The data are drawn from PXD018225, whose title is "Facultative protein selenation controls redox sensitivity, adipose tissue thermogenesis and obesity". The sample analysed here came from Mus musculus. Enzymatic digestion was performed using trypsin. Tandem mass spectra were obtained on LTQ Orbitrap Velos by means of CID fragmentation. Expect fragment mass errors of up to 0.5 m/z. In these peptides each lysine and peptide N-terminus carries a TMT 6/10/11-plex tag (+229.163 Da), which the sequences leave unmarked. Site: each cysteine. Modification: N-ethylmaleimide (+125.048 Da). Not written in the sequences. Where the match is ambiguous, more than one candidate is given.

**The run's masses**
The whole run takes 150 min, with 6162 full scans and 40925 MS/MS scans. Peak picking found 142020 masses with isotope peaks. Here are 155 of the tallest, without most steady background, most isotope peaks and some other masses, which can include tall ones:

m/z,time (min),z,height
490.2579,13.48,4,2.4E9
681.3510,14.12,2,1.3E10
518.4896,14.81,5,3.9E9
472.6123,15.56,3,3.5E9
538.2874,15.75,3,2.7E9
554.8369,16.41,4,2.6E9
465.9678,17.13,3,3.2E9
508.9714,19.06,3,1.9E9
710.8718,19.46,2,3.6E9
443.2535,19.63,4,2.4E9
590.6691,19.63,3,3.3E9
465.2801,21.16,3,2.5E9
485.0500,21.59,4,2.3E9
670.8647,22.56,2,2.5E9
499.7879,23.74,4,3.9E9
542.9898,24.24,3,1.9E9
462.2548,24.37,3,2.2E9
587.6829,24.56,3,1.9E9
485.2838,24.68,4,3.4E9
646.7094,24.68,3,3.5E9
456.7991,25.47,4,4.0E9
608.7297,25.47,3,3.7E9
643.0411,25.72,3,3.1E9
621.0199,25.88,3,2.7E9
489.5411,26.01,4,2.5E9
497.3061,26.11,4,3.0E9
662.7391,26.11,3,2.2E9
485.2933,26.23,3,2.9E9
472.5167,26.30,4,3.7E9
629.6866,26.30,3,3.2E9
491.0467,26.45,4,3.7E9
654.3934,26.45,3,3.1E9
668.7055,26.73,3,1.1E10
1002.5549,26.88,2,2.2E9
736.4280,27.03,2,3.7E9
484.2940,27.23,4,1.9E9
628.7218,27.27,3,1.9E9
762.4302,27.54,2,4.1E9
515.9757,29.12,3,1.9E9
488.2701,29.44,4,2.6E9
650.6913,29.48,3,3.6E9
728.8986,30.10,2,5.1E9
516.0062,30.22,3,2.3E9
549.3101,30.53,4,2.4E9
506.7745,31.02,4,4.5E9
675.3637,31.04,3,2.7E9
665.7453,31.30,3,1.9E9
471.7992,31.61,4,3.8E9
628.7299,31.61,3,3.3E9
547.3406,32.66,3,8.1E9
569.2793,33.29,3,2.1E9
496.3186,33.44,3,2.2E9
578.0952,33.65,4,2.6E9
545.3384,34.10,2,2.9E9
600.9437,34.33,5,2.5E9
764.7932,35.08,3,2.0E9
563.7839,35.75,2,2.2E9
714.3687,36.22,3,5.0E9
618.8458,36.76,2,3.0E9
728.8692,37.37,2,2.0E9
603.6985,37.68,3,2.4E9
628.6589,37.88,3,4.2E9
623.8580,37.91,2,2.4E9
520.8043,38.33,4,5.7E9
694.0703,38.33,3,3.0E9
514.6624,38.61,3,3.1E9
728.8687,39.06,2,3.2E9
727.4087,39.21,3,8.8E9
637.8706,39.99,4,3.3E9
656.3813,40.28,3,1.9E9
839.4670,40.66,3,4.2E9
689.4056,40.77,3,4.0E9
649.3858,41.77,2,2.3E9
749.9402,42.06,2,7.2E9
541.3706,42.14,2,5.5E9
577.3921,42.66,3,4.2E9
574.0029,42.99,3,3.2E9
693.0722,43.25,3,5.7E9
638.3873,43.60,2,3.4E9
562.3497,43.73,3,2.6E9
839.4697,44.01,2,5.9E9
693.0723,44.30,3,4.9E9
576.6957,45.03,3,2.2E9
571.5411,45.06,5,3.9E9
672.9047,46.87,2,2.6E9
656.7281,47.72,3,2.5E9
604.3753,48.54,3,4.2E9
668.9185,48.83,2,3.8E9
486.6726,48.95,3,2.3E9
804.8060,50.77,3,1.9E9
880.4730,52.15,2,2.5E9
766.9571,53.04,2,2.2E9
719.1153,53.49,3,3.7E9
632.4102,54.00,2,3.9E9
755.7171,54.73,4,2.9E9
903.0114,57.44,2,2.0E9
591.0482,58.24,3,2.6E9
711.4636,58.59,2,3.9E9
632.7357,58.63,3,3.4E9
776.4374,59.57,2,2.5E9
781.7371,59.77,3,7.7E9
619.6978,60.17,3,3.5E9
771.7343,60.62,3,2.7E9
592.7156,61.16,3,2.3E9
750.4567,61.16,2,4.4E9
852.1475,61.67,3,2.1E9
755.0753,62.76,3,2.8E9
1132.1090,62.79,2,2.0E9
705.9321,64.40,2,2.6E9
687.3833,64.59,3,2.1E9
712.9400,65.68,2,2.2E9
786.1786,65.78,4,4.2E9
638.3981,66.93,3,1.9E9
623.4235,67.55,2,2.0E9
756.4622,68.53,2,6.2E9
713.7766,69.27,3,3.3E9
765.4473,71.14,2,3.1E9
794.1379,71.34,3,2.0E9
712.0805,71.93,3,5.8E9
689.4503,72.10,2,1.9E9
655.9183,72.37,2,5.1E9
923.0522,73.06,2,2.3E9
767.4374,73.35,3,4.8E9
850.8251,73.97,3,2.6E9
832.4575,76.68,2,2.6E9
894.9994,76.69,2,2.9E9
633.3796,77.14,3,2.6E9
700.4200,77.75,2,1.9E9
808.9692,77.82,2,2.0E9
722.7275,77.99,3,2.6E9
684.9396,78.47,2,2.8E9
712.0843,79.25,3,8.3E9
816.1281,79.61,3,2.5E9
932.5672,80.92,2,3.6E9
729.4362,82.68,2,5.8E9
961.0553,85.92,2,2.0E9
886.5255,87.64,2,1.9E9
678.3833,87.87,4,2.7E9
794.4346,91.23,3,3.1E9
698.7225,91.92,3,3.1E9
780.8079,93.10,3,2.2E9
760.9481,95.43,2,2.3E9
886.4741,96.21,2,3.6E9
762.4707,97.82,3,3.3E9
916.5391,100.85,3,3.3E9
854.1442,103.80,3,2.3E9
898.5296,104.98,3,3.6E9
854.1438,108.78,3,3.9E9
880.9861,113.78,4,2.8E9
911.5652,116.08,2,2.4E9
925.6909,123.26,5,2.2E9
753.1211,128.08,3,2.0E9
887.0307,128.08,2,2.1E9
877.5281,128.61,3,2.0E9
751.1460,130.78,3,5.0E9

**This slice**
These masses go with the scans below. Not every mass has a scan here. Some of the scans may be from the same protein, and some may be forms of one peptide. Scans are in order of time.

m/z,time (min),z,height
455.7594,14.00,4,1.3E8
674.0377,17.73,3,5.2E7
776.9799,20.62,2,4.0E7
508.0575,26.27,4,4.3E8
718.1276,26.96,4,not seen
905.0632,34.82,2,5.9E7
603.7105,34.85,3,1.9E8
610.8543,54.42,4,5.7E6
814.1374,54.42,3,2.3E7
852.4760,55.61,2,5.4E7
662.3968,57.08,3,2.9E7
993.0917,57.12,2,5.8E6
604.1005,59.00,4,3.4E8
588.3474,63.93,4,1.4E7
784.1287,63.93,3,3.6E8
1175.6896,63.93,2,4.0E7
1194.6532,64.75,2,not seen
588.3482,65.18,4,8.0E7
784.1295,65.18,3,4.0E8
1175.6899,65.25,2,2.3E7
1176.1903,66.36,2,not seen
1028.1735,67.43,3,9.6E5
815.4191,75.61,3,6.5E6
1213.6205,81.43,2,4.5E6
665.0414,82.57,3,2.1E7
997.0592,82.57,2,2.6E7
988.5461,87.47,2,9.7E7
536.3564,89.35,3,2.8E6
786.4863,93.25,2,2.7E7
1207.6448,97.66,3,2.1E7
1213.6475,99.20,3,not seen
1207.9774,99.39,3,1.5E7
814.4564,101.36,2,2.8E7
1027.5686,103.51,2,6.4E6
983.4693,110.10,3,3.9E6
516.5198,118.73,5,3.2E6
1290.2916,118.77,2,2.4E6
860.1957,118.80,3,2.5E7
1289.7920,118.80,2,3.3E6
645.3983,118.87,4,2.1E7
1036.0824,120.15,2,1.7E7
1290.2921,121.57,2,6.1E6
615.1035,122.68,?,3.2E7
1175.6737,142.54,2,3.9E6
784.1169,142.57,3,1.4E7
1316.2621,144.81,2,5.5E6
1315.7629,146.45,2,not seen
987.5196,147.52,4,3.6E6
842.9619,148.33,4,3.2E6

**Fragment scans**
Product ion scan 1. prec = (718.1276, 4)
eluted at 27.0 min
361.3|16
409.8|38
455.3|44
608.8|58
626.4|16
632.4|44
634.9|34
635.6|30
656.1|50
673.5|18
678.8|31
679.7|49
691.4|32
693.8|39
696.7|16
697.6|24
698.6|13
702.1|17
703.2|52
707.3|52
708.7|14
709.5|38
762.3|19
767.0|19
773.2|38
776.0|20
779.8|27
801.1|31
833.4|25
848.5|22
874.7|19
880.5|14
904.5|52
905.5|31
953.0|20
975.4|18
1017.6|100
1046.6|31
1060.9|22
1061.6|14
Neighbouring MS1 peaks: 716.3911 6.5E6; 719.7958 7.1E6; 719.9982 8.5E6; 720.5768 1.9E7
Call: RSPVS[Phospho]PQLQQQHQAAAAAFLQQR
How sure: 0.25
Could also be: RS[Phospho]PVSPQLQQQHQAAAAAFLQQR [0.15]
The doubt is over which residue is modified.
Assigned peaks (best match): 1017.6: y18²⁺, 608.8: b13³⁺, 904.5: y8, 656.1: b15³⁺ or y12²⁺, 679.7: b16³⁺, 632.4: b14³⁺, 455.3: b2-H2O, 693.8: precursor-H3PO4⁴⁺, 691.4: y5, 1046.6: y10, 905.5: y8+i, 678.8: y18³⁺, 779.8: b11²⁺, 833.4: y7, 848.5: y15²⁺ or b12²⁺, 762.3: y6, 975.4: y9, 1061.6: b7

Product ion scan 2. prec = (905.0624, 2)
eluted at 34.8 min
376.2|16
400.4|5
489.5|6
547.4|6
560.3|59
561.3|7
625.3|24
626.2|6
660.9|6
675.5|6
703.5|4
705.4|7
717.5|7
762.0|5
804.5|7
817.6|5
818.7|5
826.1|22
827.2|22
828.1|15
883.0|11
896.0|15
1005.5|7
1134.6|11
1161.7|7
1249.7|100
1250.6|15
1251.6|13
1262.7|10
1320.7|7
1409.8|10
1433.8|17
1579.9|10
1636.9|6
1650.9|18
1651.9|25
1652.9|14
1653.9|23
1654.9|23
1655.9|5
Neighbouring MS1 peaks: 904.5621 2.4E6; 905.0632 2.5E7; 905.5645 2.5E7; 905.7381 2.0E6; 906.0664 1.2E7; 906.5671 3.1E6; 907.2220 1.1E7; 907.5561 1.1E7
Call: GIFTKEDALK
How sure: 0.99
Assigned peaks: 1249.7: b7, 560.3: y3, 625.3: b7²⁺, 1433.8: b9, 376.2: y1, 896.0: precursor-H2O²⁺, 1250.6: b7+i, 1134.6: b6, 1262.7: y7, 1409.8: y8, 561.3: y3+i, 1005.5: b5, 1320.7: b8, 804.5: y5, 705.4: y8²⁺, 1161.7: y6, 717.5: b9²⁺, 489.5: y2, 675.5: y4, 547.4: b3, 660.9: b8²⁺, 762.0: y9²⁺, 400.4: b2

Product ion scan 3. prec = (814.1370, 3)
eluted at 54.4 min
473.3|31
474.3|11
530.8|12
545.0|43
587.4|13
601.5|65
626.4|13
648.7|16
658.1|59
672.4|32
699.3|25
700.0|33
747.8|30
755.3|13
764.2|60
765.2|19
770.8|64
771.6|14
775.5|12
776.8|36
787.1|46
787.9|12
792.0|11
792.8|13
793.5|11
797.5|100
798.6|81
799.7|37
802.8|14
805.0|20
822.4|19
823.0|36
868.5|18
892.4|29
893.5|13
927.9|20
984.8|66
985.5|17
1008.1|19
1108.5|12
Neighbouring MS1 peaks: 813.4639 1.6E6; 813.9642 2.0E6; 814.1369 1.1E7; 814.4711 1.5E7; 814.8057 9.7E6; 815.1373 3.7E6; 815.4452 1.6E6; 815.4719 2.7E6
Call: VAPEEHPVLLT[Formyl]EAPLNPK
How sure: 0.85
Assigned peaks: 797.5: y5, 984.8: b16²⁺, 601.5: b9²⁺, 658.1: b10²⁺, 787.1: b12²⁺, 545.0: b8²⁺, 473.3: y2, 892.4: b6, 927.9: b15²⁺, 822.4: b13²⁺, 868.5: y6, 648.7: y15³⁺ or b10-H2O²⁺, 755.3: b5, 587.4: y3, 626.4: b4, 893.5: b6+i, 474.3: y2+i

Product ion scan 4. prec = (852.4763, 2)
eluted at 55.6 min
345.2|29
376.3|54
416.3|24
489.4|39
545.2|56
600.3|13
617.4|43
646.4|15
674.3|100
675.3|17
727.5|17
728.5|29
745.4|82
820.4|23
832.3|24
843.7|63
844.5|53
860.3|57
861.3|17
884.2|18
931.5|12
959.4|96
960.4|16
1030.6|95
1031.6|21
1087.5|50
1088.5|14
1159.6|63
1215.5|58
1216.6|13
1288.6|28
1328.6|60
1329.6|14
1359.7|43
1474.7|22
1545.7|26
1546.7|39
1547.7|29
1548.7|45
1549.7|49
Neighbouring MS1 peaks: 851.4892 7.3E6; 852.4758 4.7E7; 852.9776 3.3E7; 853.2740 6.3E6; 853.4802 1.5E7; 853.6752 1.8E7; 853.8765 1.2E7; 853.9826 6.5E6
Call: DAEEWVQQLK
How sure: 0.99
Assigned peaks: 674.3: b4, 959.4: b6, 1030.6: y6, 745.4: y4, 1159.6: y7, 843.7: precursor-H2O²⁺, 1328.6: b9, 1215.5: b8, 860.3: b5, 545.2: b3, 376.3: y1, 844.5: y5, 1087.5: b7, 617.4: y3, 1359.7: y9, 489.4: y2, 728.5: y4-NH3, 345.2: b1, 1288.6: y8, 416.3: b2, 1031.6: y6+i, 727.5: y4-H2O, 861.3: b5+i, 675.3: b4+i, 960.4: b6+i, 646.4: a4, 1088.5: b7+i, 1329.6: b9+i, 1216.6: b8+i, 600.3: y3-NH3, 931.5: a6

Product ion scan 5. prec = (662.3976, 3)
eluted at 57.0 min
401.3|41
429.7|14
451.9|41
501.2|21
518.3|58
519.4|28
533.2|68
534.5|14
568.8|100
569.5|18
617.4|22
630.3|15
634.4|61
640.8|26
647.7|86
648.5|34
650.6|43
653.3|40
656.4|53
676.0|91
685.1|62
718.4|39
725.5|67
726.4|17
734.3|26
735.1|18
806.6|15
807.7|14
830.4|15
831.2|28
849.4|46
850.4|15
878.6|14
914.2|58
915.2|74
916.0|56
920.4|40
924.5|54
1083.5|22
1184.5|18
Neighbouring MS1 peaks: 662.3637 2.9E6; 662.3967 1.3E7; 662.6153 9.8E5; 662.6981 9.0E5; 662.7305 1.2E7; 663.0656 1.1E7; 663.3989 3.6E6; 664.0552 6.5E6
Call: KLTTYAMTVPFVR
How sure: 0.99
Assigned peaks: 568.8: b6²⁺, 685.1: b8²⁺, 634.4: b7²⁺, 518.3: y4, 656.4: precursor-H2O³⁺, 849.4: y7, 451.9: b4²⁺ or y8-H2O²⁺, 401.3: b3²⁺, 920.4: y8, 718.4: y6, 734.3: b9²⁺, 617.4: y5, 1083.5: y9, 501.2: y4-NH3, 1184.5: y10, 850.4: y7+i

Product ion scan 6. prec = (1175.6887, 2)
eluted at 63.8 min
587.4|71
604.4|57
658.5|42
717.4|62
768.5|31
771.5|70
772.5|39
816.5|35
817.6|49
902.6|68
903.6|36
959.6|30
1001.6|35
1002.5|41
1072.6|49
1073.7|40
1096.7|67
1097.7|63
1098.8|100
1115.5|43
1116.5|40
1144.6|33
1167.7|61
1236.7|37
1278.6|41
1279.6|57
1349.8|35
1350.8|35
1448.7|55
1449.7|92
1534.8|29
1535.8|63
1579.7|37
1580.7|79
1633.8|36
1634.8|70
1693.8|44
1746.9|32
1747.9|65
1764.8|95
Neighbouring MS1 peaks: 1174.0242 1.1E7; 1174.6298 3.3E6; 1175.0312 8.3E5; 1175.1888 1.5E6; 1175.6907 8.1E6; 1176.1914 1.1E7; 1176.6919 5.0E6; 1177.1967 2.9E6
Call: KALMGLYNGQVLCK
How sure: 0.99
Assigned peaks: 587.4: b1, 771.5: b3, 902.6: b4, 717.4: y3, 604.4: y2, 1448.7: y10, 817.6: b11²⁺, 1072.6: b6, 1115.5: y7, 658.5: b2, 1278.6: y8, 1073.7: b6+i, 772.5: b3+i, 1579.7: y11, 903.6: b4+i, 1633.8: b11, 816.5: y4, 1350.8: b8+i, 1001.6: y6, 1349.8: b8, 1746.9: b12, 959.6: b5, 1534.8: b10

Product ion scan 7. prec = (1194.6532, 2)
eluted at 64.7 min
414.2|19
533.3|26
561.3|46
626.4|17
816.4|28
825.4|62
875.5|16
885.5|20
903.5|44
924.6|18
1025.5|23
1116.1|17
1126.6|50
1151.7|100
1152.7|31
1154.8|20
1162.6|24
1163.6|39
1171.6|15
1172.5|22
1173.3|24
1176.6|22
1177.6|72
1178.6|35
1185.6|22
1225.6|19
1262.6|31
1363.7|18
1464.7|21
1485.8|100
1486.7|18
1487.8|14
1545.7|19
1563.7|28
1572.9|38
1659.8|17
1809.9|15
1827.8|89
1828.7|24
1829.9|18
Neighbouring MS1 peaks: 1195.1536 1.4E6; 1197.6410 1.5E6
Call: PSFPASSPYVTTVGGTSFK
How sure: 0.99
Assigned peaks: 1485.8: y12, 1827.8: y16, 825.4: y6, 1126.6: y9, 561.3: b3, 903.5: b7, 1163.6: b9, 1572.9: y13, 1262.6: b10, 816.4: b6, 1563.7: b13, 533.3: a3, 1828.7: y16+i, 1025.5: y8, 1185.6: precursor-H2O²⁺, 1464.7: b12, 885.5: b7-H2O, 1225.6: y10, 1545.7: b13-H2O, 414.2: b2, 924.6: y7, 1486.7: y12+i, 1363.7: b11, 1659.8: y14, 875.5: a7, 1809.9: y16-H2O

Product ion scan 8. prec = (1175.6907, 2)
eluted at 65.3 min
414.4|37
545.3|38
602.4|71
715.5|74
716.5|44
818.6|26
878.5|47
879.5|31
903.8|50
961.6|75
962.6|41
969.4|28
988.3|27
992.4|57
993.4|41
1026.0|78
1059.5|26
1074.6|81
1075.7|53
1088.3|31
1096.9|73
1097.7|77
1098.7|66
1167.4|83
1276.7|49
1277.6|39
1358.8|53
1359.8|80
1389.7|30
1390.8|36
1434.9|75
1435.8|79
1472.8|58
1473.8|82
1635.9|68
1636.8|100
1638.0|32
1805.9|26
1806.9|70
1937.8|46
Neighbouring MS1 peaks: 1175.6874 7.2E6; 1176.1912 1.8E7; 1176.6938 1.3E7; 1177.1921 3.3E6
Call: ALMGLYNGQVLCKK
How sure: 0.99
Assigned peaks: 1074.6: y4, 961.6: y3, 715.5: b5, 602.4: b4, 1635.9: y9, 1472.8: y8, 992.4: b7, 1075.7: y4+i, 1358.8: y7, 903.8: y11²⁺, 1276.7: b10, 878.5: b6, 716.5: b5+i, 993.4: b7+i, 962.6: y3+i, 1277.6: b10+i, 545.3: b3, 414.4: b2, 879.5: b6+i, 1389.7: b11, 969.4: y12²⁺, 988.3: b13²⁺, 1805.9: y11, 818.6: y9²⁺

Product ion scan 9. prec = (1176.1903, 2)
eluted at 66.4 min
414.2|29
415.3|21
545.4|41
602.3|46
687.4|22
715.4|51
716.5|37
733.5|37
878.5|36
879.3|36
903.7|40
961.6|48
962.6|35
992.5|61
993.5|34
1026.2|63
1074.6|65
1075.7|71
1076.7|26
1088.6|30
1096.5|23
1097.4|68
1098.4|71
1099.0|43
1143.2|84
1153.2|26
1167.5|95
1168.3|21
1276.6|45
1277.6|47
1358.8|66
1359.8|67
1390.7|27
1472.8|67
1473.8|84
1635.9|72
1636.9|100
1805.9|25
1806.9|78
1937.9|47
Call: ALMGLYNGQVLCKK picked at isotope +1
How sure: 0.65
Could also be: ALMGLYN[Deamidated]GQVLCKK [0.30]
A deamidated peptide is hard to tell from a heavier isotope of the unmodified one.
Assigned peaks (best match): 1167.5: precursor-NH3²⁺, 1635.9: y9, 1359.8: y7+i, 1472.8: y8, 1358.8: y7, 1074.6: y4, 992.5: b7, 715.4: b5, 961.6: y3, 602.3: b4, 1276.6: b10, 545.4: b3, 903.7: y11²⁺, 733.5: y2, 878.5: b6, 962.6: y3+i, 993.5: b7+i, 414.2: b2, 1805.9: y11, 687.4: a5

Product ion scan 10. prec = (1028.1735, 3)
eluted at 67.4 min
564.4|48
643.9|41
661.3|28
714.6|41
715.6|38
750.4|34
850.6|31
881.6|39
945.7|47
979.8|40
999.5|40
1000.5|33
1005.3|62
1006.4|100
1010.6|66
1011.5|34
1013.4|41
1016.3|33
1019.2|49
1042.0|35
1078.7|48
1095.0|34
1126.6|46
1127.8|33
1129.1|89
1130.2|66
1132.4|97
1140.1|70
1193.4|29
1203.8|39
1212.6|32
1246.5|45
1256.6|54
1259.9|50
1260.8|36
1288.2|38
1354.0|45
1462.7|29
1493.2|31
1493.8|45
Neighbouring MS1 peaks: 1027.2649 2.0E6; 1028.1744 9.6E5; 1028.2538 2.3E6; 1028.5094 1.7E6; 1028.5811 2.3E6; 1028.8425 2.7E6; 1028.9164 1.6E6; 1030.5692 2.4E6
Call: LREEEVDADAAAAEEEDGEFLGMK
How sure: 0.90
Assigned peaks: 1010.6: y7, 1259.9: b21²⁺, 564.4: y3, 1354.0: b23²⁺, 643.9: b9²⁺, 979.8: b16²⁺, 1203.8: b20²⁺, 1011.5: y7+i, 750.4: b12²⁺, 850.6: b14²⁺

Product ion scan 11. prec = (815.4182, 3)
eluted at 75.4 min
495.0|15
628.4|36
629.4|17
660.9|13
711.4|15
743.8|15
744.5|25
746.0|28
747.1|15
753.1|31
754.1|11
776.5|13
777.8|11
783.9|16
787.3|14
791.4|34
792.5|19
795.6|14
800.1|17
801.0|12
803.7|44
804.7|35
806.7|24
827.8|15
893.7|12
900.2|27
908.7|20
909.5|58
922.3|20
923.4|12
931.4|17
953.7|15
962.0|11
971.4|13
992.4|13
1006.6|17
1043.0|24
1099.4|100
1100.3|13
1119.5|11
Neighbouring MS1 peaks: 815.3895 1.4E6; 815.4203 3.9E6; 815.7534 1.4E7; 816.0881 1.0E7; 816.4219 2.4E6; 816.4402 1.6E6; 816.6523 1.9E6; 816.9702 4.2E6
Call: DLYANTVLSGGTTMYPGIADR
How sure: 0.60
Could also be: DLYANTVLSGGTTMYPGLADR [0.30]
The I/L forms fit the peaks equally well.
Assigned peaks (best match): 628.4: y6, 791.4: y7, 753.1: b13-H2O²⁺, 900.2: b15-H2O²⁺, 792.5: y7+i, 629.4: y6+i, 1006.6: b7, 827.8: b14²⁺, 660.9: b11²⁺

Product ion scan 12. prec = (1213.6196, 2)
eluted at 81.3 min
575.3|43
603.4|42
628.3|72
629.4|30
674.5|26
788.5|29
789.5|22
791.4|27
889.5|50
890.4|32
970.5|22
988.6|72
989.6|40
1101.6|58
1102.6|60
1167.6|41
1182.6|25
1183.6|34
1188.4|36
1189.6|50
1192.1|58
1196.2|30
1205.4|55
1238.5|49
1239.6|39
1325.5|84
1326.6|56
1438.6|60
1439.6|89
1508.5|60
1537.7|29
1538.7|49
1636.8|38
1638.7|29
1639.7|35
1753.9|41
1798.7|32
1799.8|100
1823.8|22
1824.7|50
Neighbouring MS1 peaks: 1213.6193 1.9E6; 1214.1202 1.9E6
Call: D[Dehydrated]LYANTVLSGGTTMYPGIADR
How sure: 0.20
Could also be: D[Dehydrated]LYANTVLSGGTTMYPGLADR [0.20]
The I/L forms fit the peaks equally well.
Assigned peaks (best match): 1325.5: y13, 988.6: b7, 628.3: y6, 1438.6: y14, 1101.6: b8, 1326.6: y13+i, 889.5: b6, 1238.5: y12, 575.3: a3, 603.4: b3, 989.6: b7+i, 1239.6: y12+i, 1188.4: b9, 1639.7: y16+i, 1798.7: b15, 890.4: b6+i, 629.4: y6+i, 788.5: b5, 1537.7: y15, 1638.7: y16, 791.4: y7, 674.5: b4, 1823.8: y18, 970.5: b7-H2O

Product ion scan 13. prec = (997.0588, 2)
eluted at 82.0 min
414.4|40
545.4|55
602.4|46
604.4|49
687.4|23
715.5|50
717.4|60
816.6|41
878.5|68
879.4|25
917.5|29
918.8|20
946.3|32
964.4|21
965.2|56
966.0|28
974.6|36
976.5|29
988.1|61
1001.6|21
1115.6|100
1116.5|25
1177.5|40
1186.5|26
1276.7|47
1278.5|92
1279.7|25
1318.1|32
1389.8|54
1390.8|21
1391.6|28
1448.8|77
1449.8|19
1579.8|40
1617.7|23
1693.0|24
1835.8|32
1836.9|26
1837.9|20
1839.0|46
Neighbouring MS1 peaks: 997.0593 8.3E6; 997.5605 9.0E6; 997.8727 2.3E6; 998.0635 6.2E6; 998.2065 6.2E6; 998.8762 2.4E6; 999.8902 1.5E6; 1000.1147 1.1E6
Against scan 6, this peptide measures about 357.26 Da lighter. Shared peaks include that scan's y2, y3, y4, y6, y7, y8, y10 and y11. Shifted by that mass: scan 6's b3 to 414.4 (b2 here), b4 to 545.4 (b3 here), b5 to 602.4 (b4 here), b6 to 715.5 (b5 here), b10 to 1177.5 (b9 here).
Call: ALMGLYNGQVLCK
How sure: 0.99
Assigned peaks: 1115.6: y7, 1278.5: y8, 1448.8: y10, 878.5: b6, 988.1: precursor-H2O²⁺, 717.4: y3, 545.4: b3, 1389.8: b11, 715.5: b5, 604.4: y2, 1276.7: b10, 602.4: b4, 816.6: y4, 1579.8: y11, 1177.5: b9, 414.4: b2, 974.6: b7-H2O, 1391.6: y9, 879.4: b6+i, 1279.7: y8+i, 1116.5: y7+i, 1693.0: y12, 1617.7: b12, 687.4: a5, 1001.6: y6, 1390.8: b11+i, 1449.8: y10+i

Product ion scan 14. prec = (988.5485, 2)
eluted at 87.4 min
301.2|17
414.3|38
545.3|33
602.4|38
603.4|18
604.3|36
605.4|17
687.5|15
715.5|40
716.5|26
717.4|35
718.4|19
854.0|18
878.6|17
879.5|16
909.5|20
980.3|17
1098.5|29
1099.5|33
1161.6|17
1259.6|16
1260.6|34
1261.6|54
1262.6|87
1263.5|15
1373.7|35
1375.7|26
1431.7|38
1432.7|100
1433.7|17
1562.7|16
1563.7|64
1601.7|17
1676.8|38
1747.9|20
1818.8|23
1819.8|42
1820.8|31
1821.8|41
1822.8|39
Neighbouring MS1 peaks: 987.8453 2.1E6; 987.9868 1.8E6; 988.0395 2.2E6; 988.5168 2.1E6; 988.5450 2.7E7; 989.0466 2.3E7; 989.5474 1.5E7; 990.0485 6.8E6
Call: ALMGLYNGQ[Ammonia-loss]VLCK
How sure: 0.40
Could also be: ALMGLYN[Ammonia-loss]GQVLCK [0.35]
The doubt is over which residue is modified.
Assigned peaks (best match): 1261.6: y8, 715.5: b5, 414.3: b2, 602.4: b4, 1431.7: y10, 604.3: y2, 717.4: y3, 545.3: b3, 1098.5: y7, 909.5: y5-H2O, 718.4: y3+i, 603.4: b4+i, 301.2: b1, 980.3: precursor-NH3²⁺, 878.6: b6, 605.4: y2+i, 1259.6: b10, 1562.7: y11, 687.5: a5

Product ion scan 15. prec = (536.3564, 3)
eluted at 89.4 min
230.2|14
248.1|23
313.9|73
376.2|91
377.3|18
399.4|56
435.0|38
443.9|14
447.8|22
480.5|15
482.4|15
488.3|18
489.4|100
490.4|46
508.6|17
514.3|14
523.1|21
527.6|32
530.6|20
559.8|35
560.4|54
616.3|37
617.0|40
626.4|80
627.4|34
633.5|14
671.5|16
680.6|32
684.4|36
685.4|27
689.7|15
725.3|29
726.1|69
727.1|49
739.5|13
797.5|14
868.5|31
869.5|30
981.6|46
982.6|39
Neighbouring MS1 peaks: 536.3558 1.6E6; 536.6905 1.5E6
Call: LPMILALHLK
How sure: 0.99
Assigned peaks: 489.4: y2, 376.2: y1, 626.4: y3, 313.9: y3²⁺, 399.4: b5²⁺, 981.6: b7, 435.0: b6²⁺, 616.3: b9²⁺, 684.4: b4, 559.8: b8²⁺, 627.4: y3+i, 868.5: b6, 530.6: precursor-H2O³⁺, 377.3: y1+i, 482.4: b7-H2O²⁺, 797.5: b5, 739.5: y4

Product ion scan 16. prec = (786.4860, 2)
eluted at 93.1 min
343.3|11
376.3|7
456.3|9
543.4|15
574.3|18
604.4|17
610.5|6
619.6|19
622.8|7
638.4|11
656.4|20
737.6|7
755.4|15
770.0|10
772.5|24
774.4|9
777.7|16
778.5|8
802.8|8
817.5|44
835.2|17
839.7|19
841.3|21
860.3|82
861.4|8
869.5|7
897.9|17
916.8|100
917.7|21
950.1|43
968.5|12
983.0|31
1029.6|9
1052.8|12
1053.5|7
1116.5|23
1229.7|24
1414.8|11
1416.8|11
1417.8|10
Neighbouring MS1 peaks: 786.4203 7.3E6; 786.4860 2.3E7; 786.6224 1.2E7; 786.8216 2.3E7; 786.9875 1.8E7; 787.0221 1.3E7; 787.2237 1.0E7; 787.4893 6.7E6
Call: LLSIVNVCK
How sure: 0.99
Assigned peaks: 916.8: y5, 817.5: y4, 1229.7: y8, 1116.5: y7, 917.7: y5+i, 656.4: b4, 604.4: y2, 777.7: precursor-H2O²⁺, 543.4: b3, 755.4: b5, 968.5: b7, 343.3: b1, 638.4: b4-H2O, 456.3: b2, 1029.6: y6, 869.5: b6, 737.6: b5-H2O, 376.3: y1

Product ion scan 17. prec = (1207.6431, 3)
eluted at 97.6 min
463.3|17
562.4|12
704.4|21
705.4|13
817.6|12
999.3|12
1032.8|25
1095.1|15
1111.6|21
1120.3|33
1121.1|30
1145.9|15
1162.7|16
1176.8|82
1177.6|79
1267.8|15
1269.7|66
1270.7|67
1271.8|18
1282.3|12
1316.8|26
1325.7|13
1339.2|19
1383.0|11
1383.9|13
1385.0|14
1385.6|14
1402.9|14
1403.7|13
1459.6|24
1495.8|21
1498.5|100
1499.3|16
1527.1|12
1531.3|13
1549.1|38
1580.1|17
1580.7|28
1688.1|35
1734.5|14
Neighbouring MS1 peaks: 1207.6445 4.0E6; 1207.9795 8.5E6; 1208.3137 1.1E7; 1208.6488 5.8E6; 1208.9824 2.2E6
Call: no confident match

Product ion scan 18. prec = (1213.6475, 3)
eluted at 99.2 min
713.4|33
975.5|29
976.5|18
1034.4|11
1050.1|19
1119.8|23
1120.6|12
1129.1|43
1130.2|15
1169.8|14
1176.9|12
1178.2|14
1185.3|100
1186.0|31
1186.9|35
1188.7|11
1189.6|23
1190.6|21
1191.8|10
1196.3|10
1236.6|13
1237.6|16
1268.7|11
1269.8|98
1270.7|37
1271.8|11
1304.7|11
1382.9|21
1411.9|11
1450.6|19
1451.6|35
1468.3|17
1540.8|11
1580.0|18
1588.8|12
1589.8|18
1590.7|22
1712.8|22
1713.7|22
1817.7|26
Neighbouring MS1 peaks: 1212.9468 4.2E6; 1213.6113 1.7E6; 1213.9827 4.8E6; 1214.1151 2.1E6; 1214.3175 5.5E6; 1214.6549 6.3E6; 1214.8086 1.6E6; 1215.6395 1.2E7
Call: EVESVTPEHCIFASNTSALPINQIAAVSK
How sure: 0.90
Assigned peaks: 1185.3: b19²⁺, 1269.8: y10, 1129.1: b18²⁺, 1270.7: y10+i, 1382.9: y11, 1050.1: b16²⁺, 1580.0: b27-H2O²⁺, 1468.3: b24²⁺, 1237.6: b9, 1588.8: b27²⁺, 1540.8: y13, 1411.9: b23²⁺

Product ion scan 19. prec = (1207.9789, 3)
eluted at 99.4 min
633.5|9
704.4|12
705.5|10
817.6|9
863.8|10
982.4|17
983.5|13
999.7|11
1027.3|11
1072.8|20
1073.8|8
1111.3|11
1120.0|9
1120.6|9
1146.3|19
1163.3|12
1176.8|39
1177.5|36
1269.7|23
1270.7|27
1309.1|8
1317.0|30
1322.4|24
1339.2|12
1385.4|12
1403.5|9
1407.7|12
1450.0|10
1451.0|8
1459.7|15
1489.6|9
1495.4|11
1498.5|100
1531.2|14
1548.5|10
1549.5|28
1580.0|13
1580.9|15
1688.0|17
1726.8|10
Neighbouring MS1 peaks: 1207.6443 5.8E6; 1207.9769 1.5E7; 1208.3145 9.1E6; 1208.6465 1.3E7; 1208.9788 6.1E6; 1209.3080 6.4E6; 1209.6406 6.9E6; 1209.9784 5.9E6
Call: EVESVTPEHCIFASN[Ammonia-loss]TSALPINQIAAVSK
How sure: 0.30
Assigned peaks: 1176.8: b19²⁺, 1269.7: y10, 982.4: b15-NH3²⁺ or b15-H2O²⁺, 1459.7: b24²⁺, 1531.2: b26²⁺, 1339.2: b22²⁺, 704.4: y5, 1495.4: b25²⁺, 863.8: b12²⁺, 633.5: y4, 1403.5: b23²⁺, 817.6: y6, 1120.6: b18²⁺

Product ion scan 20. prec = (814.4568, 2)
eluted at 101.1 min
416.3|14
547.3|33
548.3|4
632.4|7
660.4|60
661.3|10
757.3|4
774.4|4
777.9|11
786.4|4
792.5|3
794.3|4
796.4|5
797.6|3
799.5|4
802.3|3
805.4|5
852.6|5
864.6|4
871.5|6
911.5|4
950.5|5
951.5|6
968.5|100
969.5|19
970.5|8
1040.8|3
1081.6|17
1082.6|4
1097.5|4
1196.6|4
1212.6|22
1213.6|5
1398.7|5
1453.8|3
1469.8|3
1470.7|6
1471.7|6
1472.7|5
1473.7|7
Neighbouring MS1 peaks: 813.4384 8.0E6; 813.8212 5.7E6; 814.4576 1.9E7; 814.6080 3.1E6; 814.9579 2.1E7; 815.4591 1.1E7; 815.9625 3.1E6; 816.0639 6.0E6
Call: WMLPPGWVSLGR
How sure: 0.99
Assigned peaks: 968.5: y9, 660.4: b3, 547.3: b2, 1212.6: y11, 969.5: y9+i, 1081.6: y10, 416.3: b1, 661.3: b3+i, 632.4: a3, 871.5: y8, 951.5: y9-NH3, 950.5: y9-H2O, 1213.6: y11+i, 805.4: precursor-H2O²⁺, 1082.6: y10+i, 548.3: b2+i, 1196.6: b8, 1097.5: b7, 774.4: y7, 911.5: b6, 1453.8: b11

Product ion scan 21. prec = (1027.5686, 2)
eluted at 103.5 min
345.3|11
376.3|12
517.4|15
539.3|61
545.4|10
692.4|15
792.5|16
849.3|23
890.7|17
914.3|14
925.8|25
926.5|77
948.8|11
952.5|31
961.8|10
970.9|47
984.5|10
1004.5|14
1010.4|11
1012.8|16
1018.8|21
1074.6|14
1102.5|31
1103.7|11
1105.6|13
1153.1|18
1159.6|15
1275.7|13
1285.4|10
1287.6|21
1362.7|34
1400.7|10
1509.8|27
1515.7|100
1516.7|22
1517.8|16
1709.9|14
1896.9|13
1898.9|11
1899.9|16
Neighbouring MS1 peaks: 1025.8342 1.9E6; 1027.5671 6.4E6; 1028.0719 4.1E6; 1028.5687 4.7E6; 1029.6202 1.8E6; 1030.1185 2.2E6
Call: DSIFSN[Ammonia-loss]LIGQLDYK
How sure: 0.70
Assigned peaks: 1515.7: b12, 539.3: y2, 1362.7: y10, 1102.5: b8, 952.5: y6, 1509.8: y11, 1516.7: b12+i, 1018.8: precursor-H2O²⁺, 1287.6: b10, 692.4: b4, 517.4: a3, 1159.6: b9, 1074.6: a8, 1709.9: y13, 1275.7: y9, 376.3: y1, 1103.7: b8+i, 345.3: b1, 545.4: b3, 1400.7: b11

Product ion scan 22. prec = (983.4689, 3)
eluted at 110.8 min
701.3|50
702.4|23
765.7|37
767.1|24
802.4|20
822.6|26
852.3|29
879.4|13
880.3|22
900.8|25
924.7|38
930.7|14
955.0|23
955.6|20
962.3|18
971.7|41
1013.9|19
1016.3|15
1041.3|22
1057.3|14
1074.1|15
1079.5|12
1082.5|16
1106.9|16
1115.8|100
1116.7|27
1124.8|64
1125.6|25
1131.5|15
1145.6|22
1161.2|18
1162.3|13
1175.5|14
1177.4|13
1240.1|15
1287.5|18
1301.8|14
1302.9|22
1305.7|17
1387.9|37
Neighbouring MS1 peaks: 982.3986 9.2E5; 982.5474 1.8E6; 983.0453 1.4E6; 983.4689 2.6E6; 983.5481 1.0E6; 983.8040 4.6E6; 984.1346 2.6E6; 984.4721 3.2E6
Call: PGCFVAGADINMLSSCTTPQEATR
How sure: 0.60
Assigned peaks: 1115.8: b18-H2O²⁺, 1124.8: b18²⁺, 701.3: y6, 765.7: b12²⁺, 1387.9: b23²⁺, 822.6: b13²⁺, 702.4: y6+i, 802.4: y7, 1287.5: y11-H2O, 1305.7: y11, 1074.1: b17²⁺, 1131.5: y9, 1057.3: b8, 1301.8: b21²⁺

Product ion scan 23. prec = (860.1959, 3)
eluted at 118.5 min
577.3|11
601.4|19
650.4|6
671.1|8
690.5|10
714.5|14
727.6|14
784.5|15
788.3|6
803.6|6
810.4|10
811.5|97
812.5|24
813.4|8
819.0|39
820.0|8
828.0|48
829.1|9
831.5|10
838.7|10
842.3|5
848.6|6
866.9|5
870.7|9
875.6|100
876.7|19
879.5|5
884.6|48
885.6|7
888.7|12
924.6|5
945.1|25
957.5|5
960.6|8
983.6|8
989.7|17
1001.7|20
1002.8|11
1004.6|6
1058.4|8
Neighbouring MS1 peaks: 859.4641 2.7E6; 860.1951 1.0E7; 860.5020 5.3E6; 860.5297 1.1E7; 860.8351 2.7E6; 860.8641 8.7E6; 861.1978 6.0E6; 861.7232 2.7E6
Call: IKDALCLINSIPLPQK
How sure: 0.90
Assigned peaks: 875.6: b11-H2O²⁺, 811.5: y5, 828.0: b10²⁺, 884.6: b11²⁺, 819.0: b10-H2O²⁺, 812.5: y5+i, 601.4: y3, 989.7: b13²⁺, 784.5: b9²⁺, 727.6: b8²⁺, 714.5: y4, 671.1: b7²⁺, 924.6: y6

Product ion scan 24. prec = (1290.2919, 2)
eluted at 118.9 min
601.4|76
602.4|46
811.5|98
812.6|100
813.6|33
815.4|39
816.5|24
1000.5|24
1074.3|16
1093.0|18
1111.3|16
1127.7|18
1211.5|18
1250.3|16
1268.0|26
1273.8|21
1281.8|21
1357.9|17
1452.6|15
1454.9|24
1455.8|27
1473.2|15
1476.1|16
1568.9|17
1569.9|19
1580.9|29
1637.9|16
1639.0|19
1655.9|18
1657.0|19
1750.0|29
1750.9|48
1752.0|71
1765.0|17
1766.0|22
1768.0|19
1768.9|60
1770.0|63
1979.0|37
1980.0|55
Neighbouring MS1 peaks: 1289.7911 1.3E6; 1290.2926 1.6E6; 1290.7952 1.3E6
Call: IKDALCLIN[Deamidated]SIPLPQK
How sure: 0.60
Assigned peaks: 811.5: y5, 601.4: y3, 1752.0: b11-NH3, 1770.0: b11+i, 1768.9: b11, 1980.0: b13+i, 1750.9: b11-H2O, 815.4: b3, 1979.0: b13, 1580.9: y11, 816.5: b3+i, 1766.0: y13+i, 1569.9: b9+i, 1657.0: b10+i, 1639.0: b10-NH3, 1655.9: b10, 1568.9: b9, 1765.0: y13, 1637.9: b10-H2O

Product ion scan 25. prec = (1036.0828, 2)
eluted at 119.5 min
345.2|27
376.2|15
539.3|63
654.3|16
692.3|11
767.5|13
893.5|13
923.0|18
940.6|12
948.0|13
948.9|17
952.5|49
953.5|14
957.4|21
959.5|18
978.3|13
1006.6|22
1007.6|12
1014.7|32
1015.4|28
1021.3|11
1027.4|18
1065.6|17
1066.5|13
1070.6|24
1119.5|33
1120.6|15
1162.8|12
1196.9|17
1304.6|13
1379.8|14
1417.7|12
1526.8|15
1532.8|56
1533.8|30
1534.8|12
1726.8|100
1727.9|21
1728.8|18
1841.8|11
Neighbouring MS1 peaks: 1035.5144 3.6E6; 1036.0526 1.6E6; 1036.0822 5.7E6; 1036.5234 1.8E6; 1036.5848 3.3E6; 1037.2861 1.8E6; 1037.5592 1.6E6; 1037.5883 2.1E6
Call: DSIFSNLIGQLDYK
How sure: 0.99
Assigned peaks: 1726.8: y13, 539.3: y2, 1532.8: b12, 952.5: y6, 1119.5: b8, 1533.8: b12+i, 345.2: b1, 1006.6: b7, 1727.9: y13+i, 1065.6: y7, 654.3: y3, 376.2: y1, 1120.6: b8+i, 1526.8: y11, 1379.8: y10, 953.5: y6+i, 1066.5: y7+i, 893.5: b6, 767.5: y4, 1304.6: b10, 1417.7: b11, 1007.6: b7+i, 692.3: b4

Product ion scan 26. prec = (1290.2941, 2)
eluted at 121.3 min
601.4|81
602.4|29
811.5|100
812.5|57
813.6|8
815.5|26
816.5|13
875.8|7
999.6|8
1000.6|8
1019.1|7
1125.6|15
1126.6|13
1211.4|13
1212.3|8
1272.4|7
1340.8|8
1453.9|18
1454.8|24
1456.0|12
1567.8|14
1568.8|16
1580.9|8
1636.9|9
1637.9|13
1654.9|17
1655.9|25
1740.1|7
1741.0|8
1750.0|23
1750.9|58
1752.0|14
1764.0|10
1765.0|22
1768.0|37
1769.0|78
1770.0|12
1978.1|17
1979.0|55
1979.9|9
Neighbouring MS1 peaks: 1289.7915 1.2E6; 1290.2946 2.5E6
Call: IKDALCLINSIPLPQK picked at isotope +1
How sure: 0.98
Assigned peaks: 811.5: y5, 601.4: y3, 1750.9: b11-NH3, 812.5: y5+i, 1768.0: b11, 602.4: y3+i, 815.5: b3, 1750.0: b11-H2O, 1453.9: b8, 1654.9: b10, 1978.1: b13, 1568.8: b9+i, 1125.6: y8, 1752.0: b11-NH3+i, 1567.8: b9, 1637.9: b10-NH3, 1126.6: y8+i, 816.5: b3+i, 1764.0: y13, 1636.9: b10-H2O, 999.6: b5, 1340.8: b7, 1740.1: a11

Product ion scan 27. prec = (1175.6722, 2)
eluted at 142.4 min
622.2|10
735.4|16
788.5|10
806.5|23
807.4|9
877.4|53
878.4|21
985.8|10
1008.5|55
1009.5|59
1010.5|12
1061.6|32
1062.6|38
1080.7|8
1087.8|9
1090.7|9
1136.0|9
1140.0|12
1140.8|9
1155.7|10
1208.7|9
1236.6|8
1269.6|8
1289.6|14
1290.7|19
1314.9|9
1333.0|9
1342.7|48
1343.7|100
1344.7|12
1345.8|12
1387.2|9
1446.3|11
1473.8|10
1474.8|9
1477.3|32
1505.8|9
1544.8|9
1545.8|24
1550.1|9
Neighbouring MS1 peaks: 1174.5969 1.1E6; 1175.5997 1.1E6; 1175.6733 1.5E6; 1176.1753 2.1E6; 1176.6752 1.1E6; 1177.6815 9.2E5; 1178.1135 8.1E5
Call: MNFLAAMPALPSSITSLK
How sure: 0.90
Assigned peaks: 1008.5: b7, 877.4: y6 or b6, 1342.7: y11, 1061.6: y8, 806.5: b5, 735.4: b4, 1289.6: b10, 622.2: b3, 788.5: b5-H2O, 1473.8: y12 or b12, 807.4: b5+i, 1544.8: y13

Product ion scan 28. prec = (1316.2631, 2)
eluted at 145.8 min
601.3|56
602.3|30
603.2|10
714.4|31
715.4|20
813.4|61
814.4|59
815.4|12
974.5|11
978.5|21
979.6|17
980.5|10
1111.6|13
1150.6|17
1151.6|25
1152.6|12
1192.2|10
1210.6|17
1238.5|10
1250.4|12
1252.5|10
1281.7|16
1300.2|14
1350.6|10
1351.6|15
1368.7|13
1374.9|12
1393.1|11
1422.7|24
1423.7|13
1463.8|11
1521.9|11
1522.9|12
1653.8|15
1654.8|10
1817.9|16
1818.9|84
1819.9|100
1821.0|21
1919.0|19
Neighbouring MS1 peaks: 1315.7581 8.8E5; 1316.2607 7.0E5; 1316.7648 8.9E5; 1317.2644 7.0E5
Call: QQDIVPSLVASIGDTTSSLLK picked at isotope +1
How sure: 0.35
Could also be: QQ[Deamidated]DIVPSLVASIGDTTSSLLK [0.30]; Q[Deamidated]QDIVPSLVASIGDTTSSLLK [0.20]
A deamidated peptide is hard to tell from a heavier isotope of the unmodified one.
Assigned peaks (best match): 813.4: b5, 601.3: b3, 714.4: b4, 978.5: y7, 1150.6: y9, 1817.9: y16, 1463.8: b12-NH3, 1350.6: y11

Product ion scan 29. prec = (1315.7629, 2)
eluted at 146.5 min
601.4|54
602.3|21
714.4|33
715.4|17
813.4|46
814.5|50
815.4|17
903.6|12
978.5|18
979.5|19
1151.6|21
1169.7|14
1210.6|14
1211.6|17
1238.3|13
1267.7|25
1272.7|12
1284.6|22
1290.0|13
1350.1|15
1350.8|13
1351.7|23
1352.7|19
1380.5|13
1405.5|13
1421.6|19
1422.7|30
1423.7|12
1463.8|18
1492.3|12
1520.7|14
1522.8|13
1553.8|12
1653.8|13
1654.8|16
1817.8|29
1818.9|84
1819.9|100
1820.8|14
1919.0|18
Call: QQDIVPSLVASIGDTTSSLLK
How sure: 0.90
Assigned peaks: 601.4: b3, 813.4: b5, 714.4: b4, 1817.8: y16, 1421.6: y12, 979.5: b7-H2O, 1463.8: b12-NH3, 978.5: y7, 715.4: b4+i, 1520.7: y13, 1350.8: y11

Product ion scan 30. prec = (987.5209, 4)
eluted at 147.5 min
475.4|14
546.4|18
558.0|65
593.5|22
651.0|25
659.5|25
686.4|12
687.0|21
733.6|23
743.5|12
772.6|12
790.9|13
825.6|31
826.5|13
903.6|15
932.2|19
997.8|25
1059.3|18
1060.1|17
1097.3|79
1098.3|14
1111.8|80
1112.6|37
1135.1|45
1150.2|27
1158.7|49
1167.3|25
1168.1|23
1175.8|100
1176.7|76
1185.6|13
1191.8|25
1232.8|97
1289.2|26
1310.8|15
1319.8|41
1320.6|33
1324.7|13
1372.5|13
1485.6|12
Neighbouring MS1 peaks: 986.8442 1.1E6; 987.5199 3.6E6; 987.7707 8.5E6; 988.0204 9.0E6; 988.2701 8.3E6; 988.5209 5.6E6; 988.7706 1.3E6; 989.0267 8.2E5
Call: GIEACTNAADALLQCMNVALRPGHDMLLAVK
How sure: 0.99
Assigned peaks: 1175.8: y18²⁺, 1111.8: y17²⁺, 558.0: b8²⁺, 1158.7: b29³⁺, 1319.8: b21²⁺, 825.6: y13²⁺, 1289.2: y20²⁺, 651.0: b10²⁺, 997.8: y16²⁺, 659.5: y4, 733.6: y11²⁺, 593.5: b9²⁺, 932.2: y15²⁺, 546.4: y3, 1059.3: b26³⁺, 1310.8: b21-H2O²⁺, 903.6: y6, 475.4: y2, 1324.7: y21²⁺, 1185.6: b9, 772.6: y5, 686.4: b11²⁺

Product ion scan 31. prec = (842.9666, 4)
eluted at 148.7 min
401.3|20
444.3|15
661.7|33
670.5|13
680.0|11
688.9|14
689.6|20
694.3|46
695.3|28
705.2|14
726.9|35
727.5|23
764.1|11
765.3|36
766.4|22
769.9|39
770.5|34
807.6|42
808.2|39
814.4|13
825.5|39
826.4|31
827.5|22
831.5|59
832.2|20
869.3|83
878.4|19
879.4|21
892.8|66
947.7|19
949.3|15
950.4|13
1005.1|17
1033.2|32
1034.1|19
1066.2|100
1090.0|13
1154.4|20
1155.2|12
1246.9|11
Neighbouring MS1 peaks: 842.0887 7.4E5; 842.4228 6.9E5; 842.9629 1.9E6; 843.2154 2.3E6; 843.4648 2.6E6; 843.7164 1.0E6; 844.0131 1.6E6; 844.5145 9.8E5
Call: SPKPVVAAISGSCLGGGLELAIACQYR
How sure: 0.90
Assigned peaks: 694.3: y4, 765.3: y5, 661.7: b9²⁺, 1033.2: b17²⁺, 766.4: y5+i, 1154.4: b19²⁺, 947.7: b14²⁺, 878.4: y6, 1005.1: b16²⁺, 949.3: y7, 705.2: b10²⁺, 1090.0: b18²⁺

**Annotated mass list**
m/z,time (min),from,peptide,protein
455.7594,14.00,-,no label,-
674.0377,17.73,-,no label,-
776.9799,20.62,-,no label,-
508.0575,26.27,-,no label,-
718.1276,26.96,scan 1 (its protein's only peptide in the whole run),RSPVS[Phospho]PQLQQQHQAAAAAFLQQR (only a guess),"Cpeb2, if the peptide is right (rests on one peptide)"
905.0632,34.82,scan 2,GIFTKEDALK,Pdhx
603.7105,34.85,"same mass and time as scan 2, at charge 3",GIFTKEDALK,Pdhx
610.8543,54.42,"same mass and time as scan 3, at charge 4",VAPEEHPVLLT[Formyl]EAPLNPK,Actg1 (or a close relative)
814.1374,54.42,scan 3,VAPEEHPVLLT[Formyl]EAPLNPK,Actg1 (or a close relative)
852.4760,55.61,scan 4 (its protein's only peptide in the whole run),DAEEWVQQLK,Skap2 (rests on one peptide)
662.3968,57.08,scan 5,KLTTYAMTVPFVR,Hadha
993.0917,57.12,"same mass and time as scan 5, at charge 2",KLTTYAMTVPFVR,Hadha
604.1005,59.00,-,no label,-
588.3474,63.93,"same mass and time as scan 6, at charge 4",KALMGLYNGQVLCK,Hadha
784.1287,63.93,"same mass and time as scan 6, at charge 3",KALMGLYNGQVLCK,Hadha
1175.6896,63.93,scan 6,KALMGLYNGQVLCK,Hadha
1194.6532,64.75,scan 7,PSFPASSPYVTTVGGTSFK,Tpp1
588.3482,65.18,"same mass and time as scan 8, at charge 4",ALMGLYNGQVLCKK,Hadha
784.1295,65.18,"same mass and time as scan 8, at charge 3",ALMGLYNGQVLCKK,Hadha
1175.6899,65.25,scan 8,ALMGLYNGQVLCKK,Hadha
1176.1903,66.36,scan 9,ALMGLYNGQVLCKK picked at isotope +1 (uncertain),Hadha
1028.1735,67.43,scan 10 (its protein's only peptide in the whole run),LREEEVDADAAAAEEEDGEFLGMK,Yipf3 (rests on one peptide)
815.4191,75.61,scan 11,DLYANTVLSGGTTMYPGIADR (I or L uncertain),Actg1 (or a close relative)
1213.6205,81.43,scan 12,D[Dehydrated]LYANTVLSGGTTMYPGIADR (only a guess),"Actg1 (or a close relative), if the peptide is right"
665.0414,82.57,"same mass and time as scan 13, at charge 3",ALMGLYNGQVLCK,Hadha
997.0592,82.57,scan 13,ALMGLYNGQVLCK,Hadha
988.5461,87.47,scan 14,ALMGLYNGQ[Ammonia-loss]VLCK (only a guess),"Hadha, if the peptide is right"
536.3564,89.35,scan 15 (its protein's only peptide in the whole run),LPMILALHLK,Usp46 (rests on one peptide)
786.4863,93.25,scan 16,LLSIVNVCK,Exoc1
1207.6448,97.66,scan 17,no label,-
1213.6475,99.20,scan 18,EVESVTPEHCIFASNTSALPINQIAAVSK,Hadha
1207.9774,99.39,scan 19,EVESVTPEHCIFASN[Ammonia-loss]TSALPINQIAAVSK (only a guess),"Hadha, if the peptide is right"
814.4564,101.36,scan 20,WMLPPGWVSLGR,Tpp1
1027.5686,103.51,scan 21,DSIFSN[Ammonia-loss]LIGQLDYK (uncertain),"Hadha, if the peptide is right"
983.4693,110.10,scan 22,PGCFVAGADINMLSSCTTPQEATR (uncertain),"Hadha, if the peptide is right"
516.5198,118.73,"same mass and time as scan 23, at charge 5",IKDALCLINSIPLPQK,Vps13c
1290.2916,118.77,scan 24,IKDALCLIN[Deamidated]SIPLPQK (uncertain),"Vps13c, if the peptide is right"
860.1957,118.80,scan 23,IKDALCLINSIPLPQK,Vps13c
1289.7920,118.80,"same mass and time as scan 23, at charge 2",IKDALCLINSIPLPQK,Vps13c
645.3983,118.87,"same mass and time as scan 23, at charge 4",IKDALCLINSIPLPQK,Vps13c
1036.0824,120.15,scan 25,DSIFSNLIGQLDYK,Hadha
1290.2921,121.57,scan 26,IKDALCLINSIPLPQK picked at isotope +1,Vps13c
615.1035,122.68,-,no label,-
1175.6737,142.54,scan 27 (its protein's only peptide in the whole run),MNFLAAMPALPSSITSLK,Lrrk2 (rests on one peptide)
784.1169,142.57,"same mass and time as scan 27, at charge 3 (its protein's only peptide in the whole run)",MNFLAAMPALPSSITSLK,Lrrk2 (rests on one peptide)
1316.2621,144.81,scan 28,QQDIVPSLVASIGDTTSSLLK picked at isotope +1 (uncertain),Vps13c
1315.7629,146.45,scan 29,QQDIVPSLVASIGDTTSSLLK,Vps13c
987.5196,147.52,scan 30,GIEACTNAADALLQCMNVALRPGHDMLLAVK,Exoc1
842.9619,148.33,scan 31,SPKPVVAAISGSCLGGGLELAIACQYR,Hadha

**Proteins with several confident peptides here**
- Scans 3 and 11: 2 peptides of Actin, cytoplasmic 2 (Actg1, P63260). These scans cover residues 96-113 and 292-312 of its 375 residues. Each could also come from a close relative. Scan 12 may belong here too.
- Scans 5, 6, 8, 9, 13, 18, 25 and 31: 7 peptides of Trifunctional enzyme subunit alpha, mitochondrial (Hadha, Q8BMS1). These scans cover residues 133-159, 267-279, 337-351, 423-436 and 461-489 of its 763 residues. Scans 14, 19, 21 and 22 may belong here too.
- Scans 7 and 20: 2 peptides of Tripeptidyl-peptidase 1 (Tpp1, O89023). These scans cover residues 29-40 and 375-393 of its 562 residues.
- Scans 16 and 30: 2 peptides of Exocyst complex component 1 (Exoc1, Q8R3S6). These scans cover residues 20-28 and 300-330 of its 894 residues.
- Scans 23, 26, 28 and 29: 2 peptides of Intermembrane lipid transfer protein VPS13C (Vps13c, Q8BX70). These scans cover residues 588-608 and 821-836 of its 3748 residues. Scan 24 may belong here too.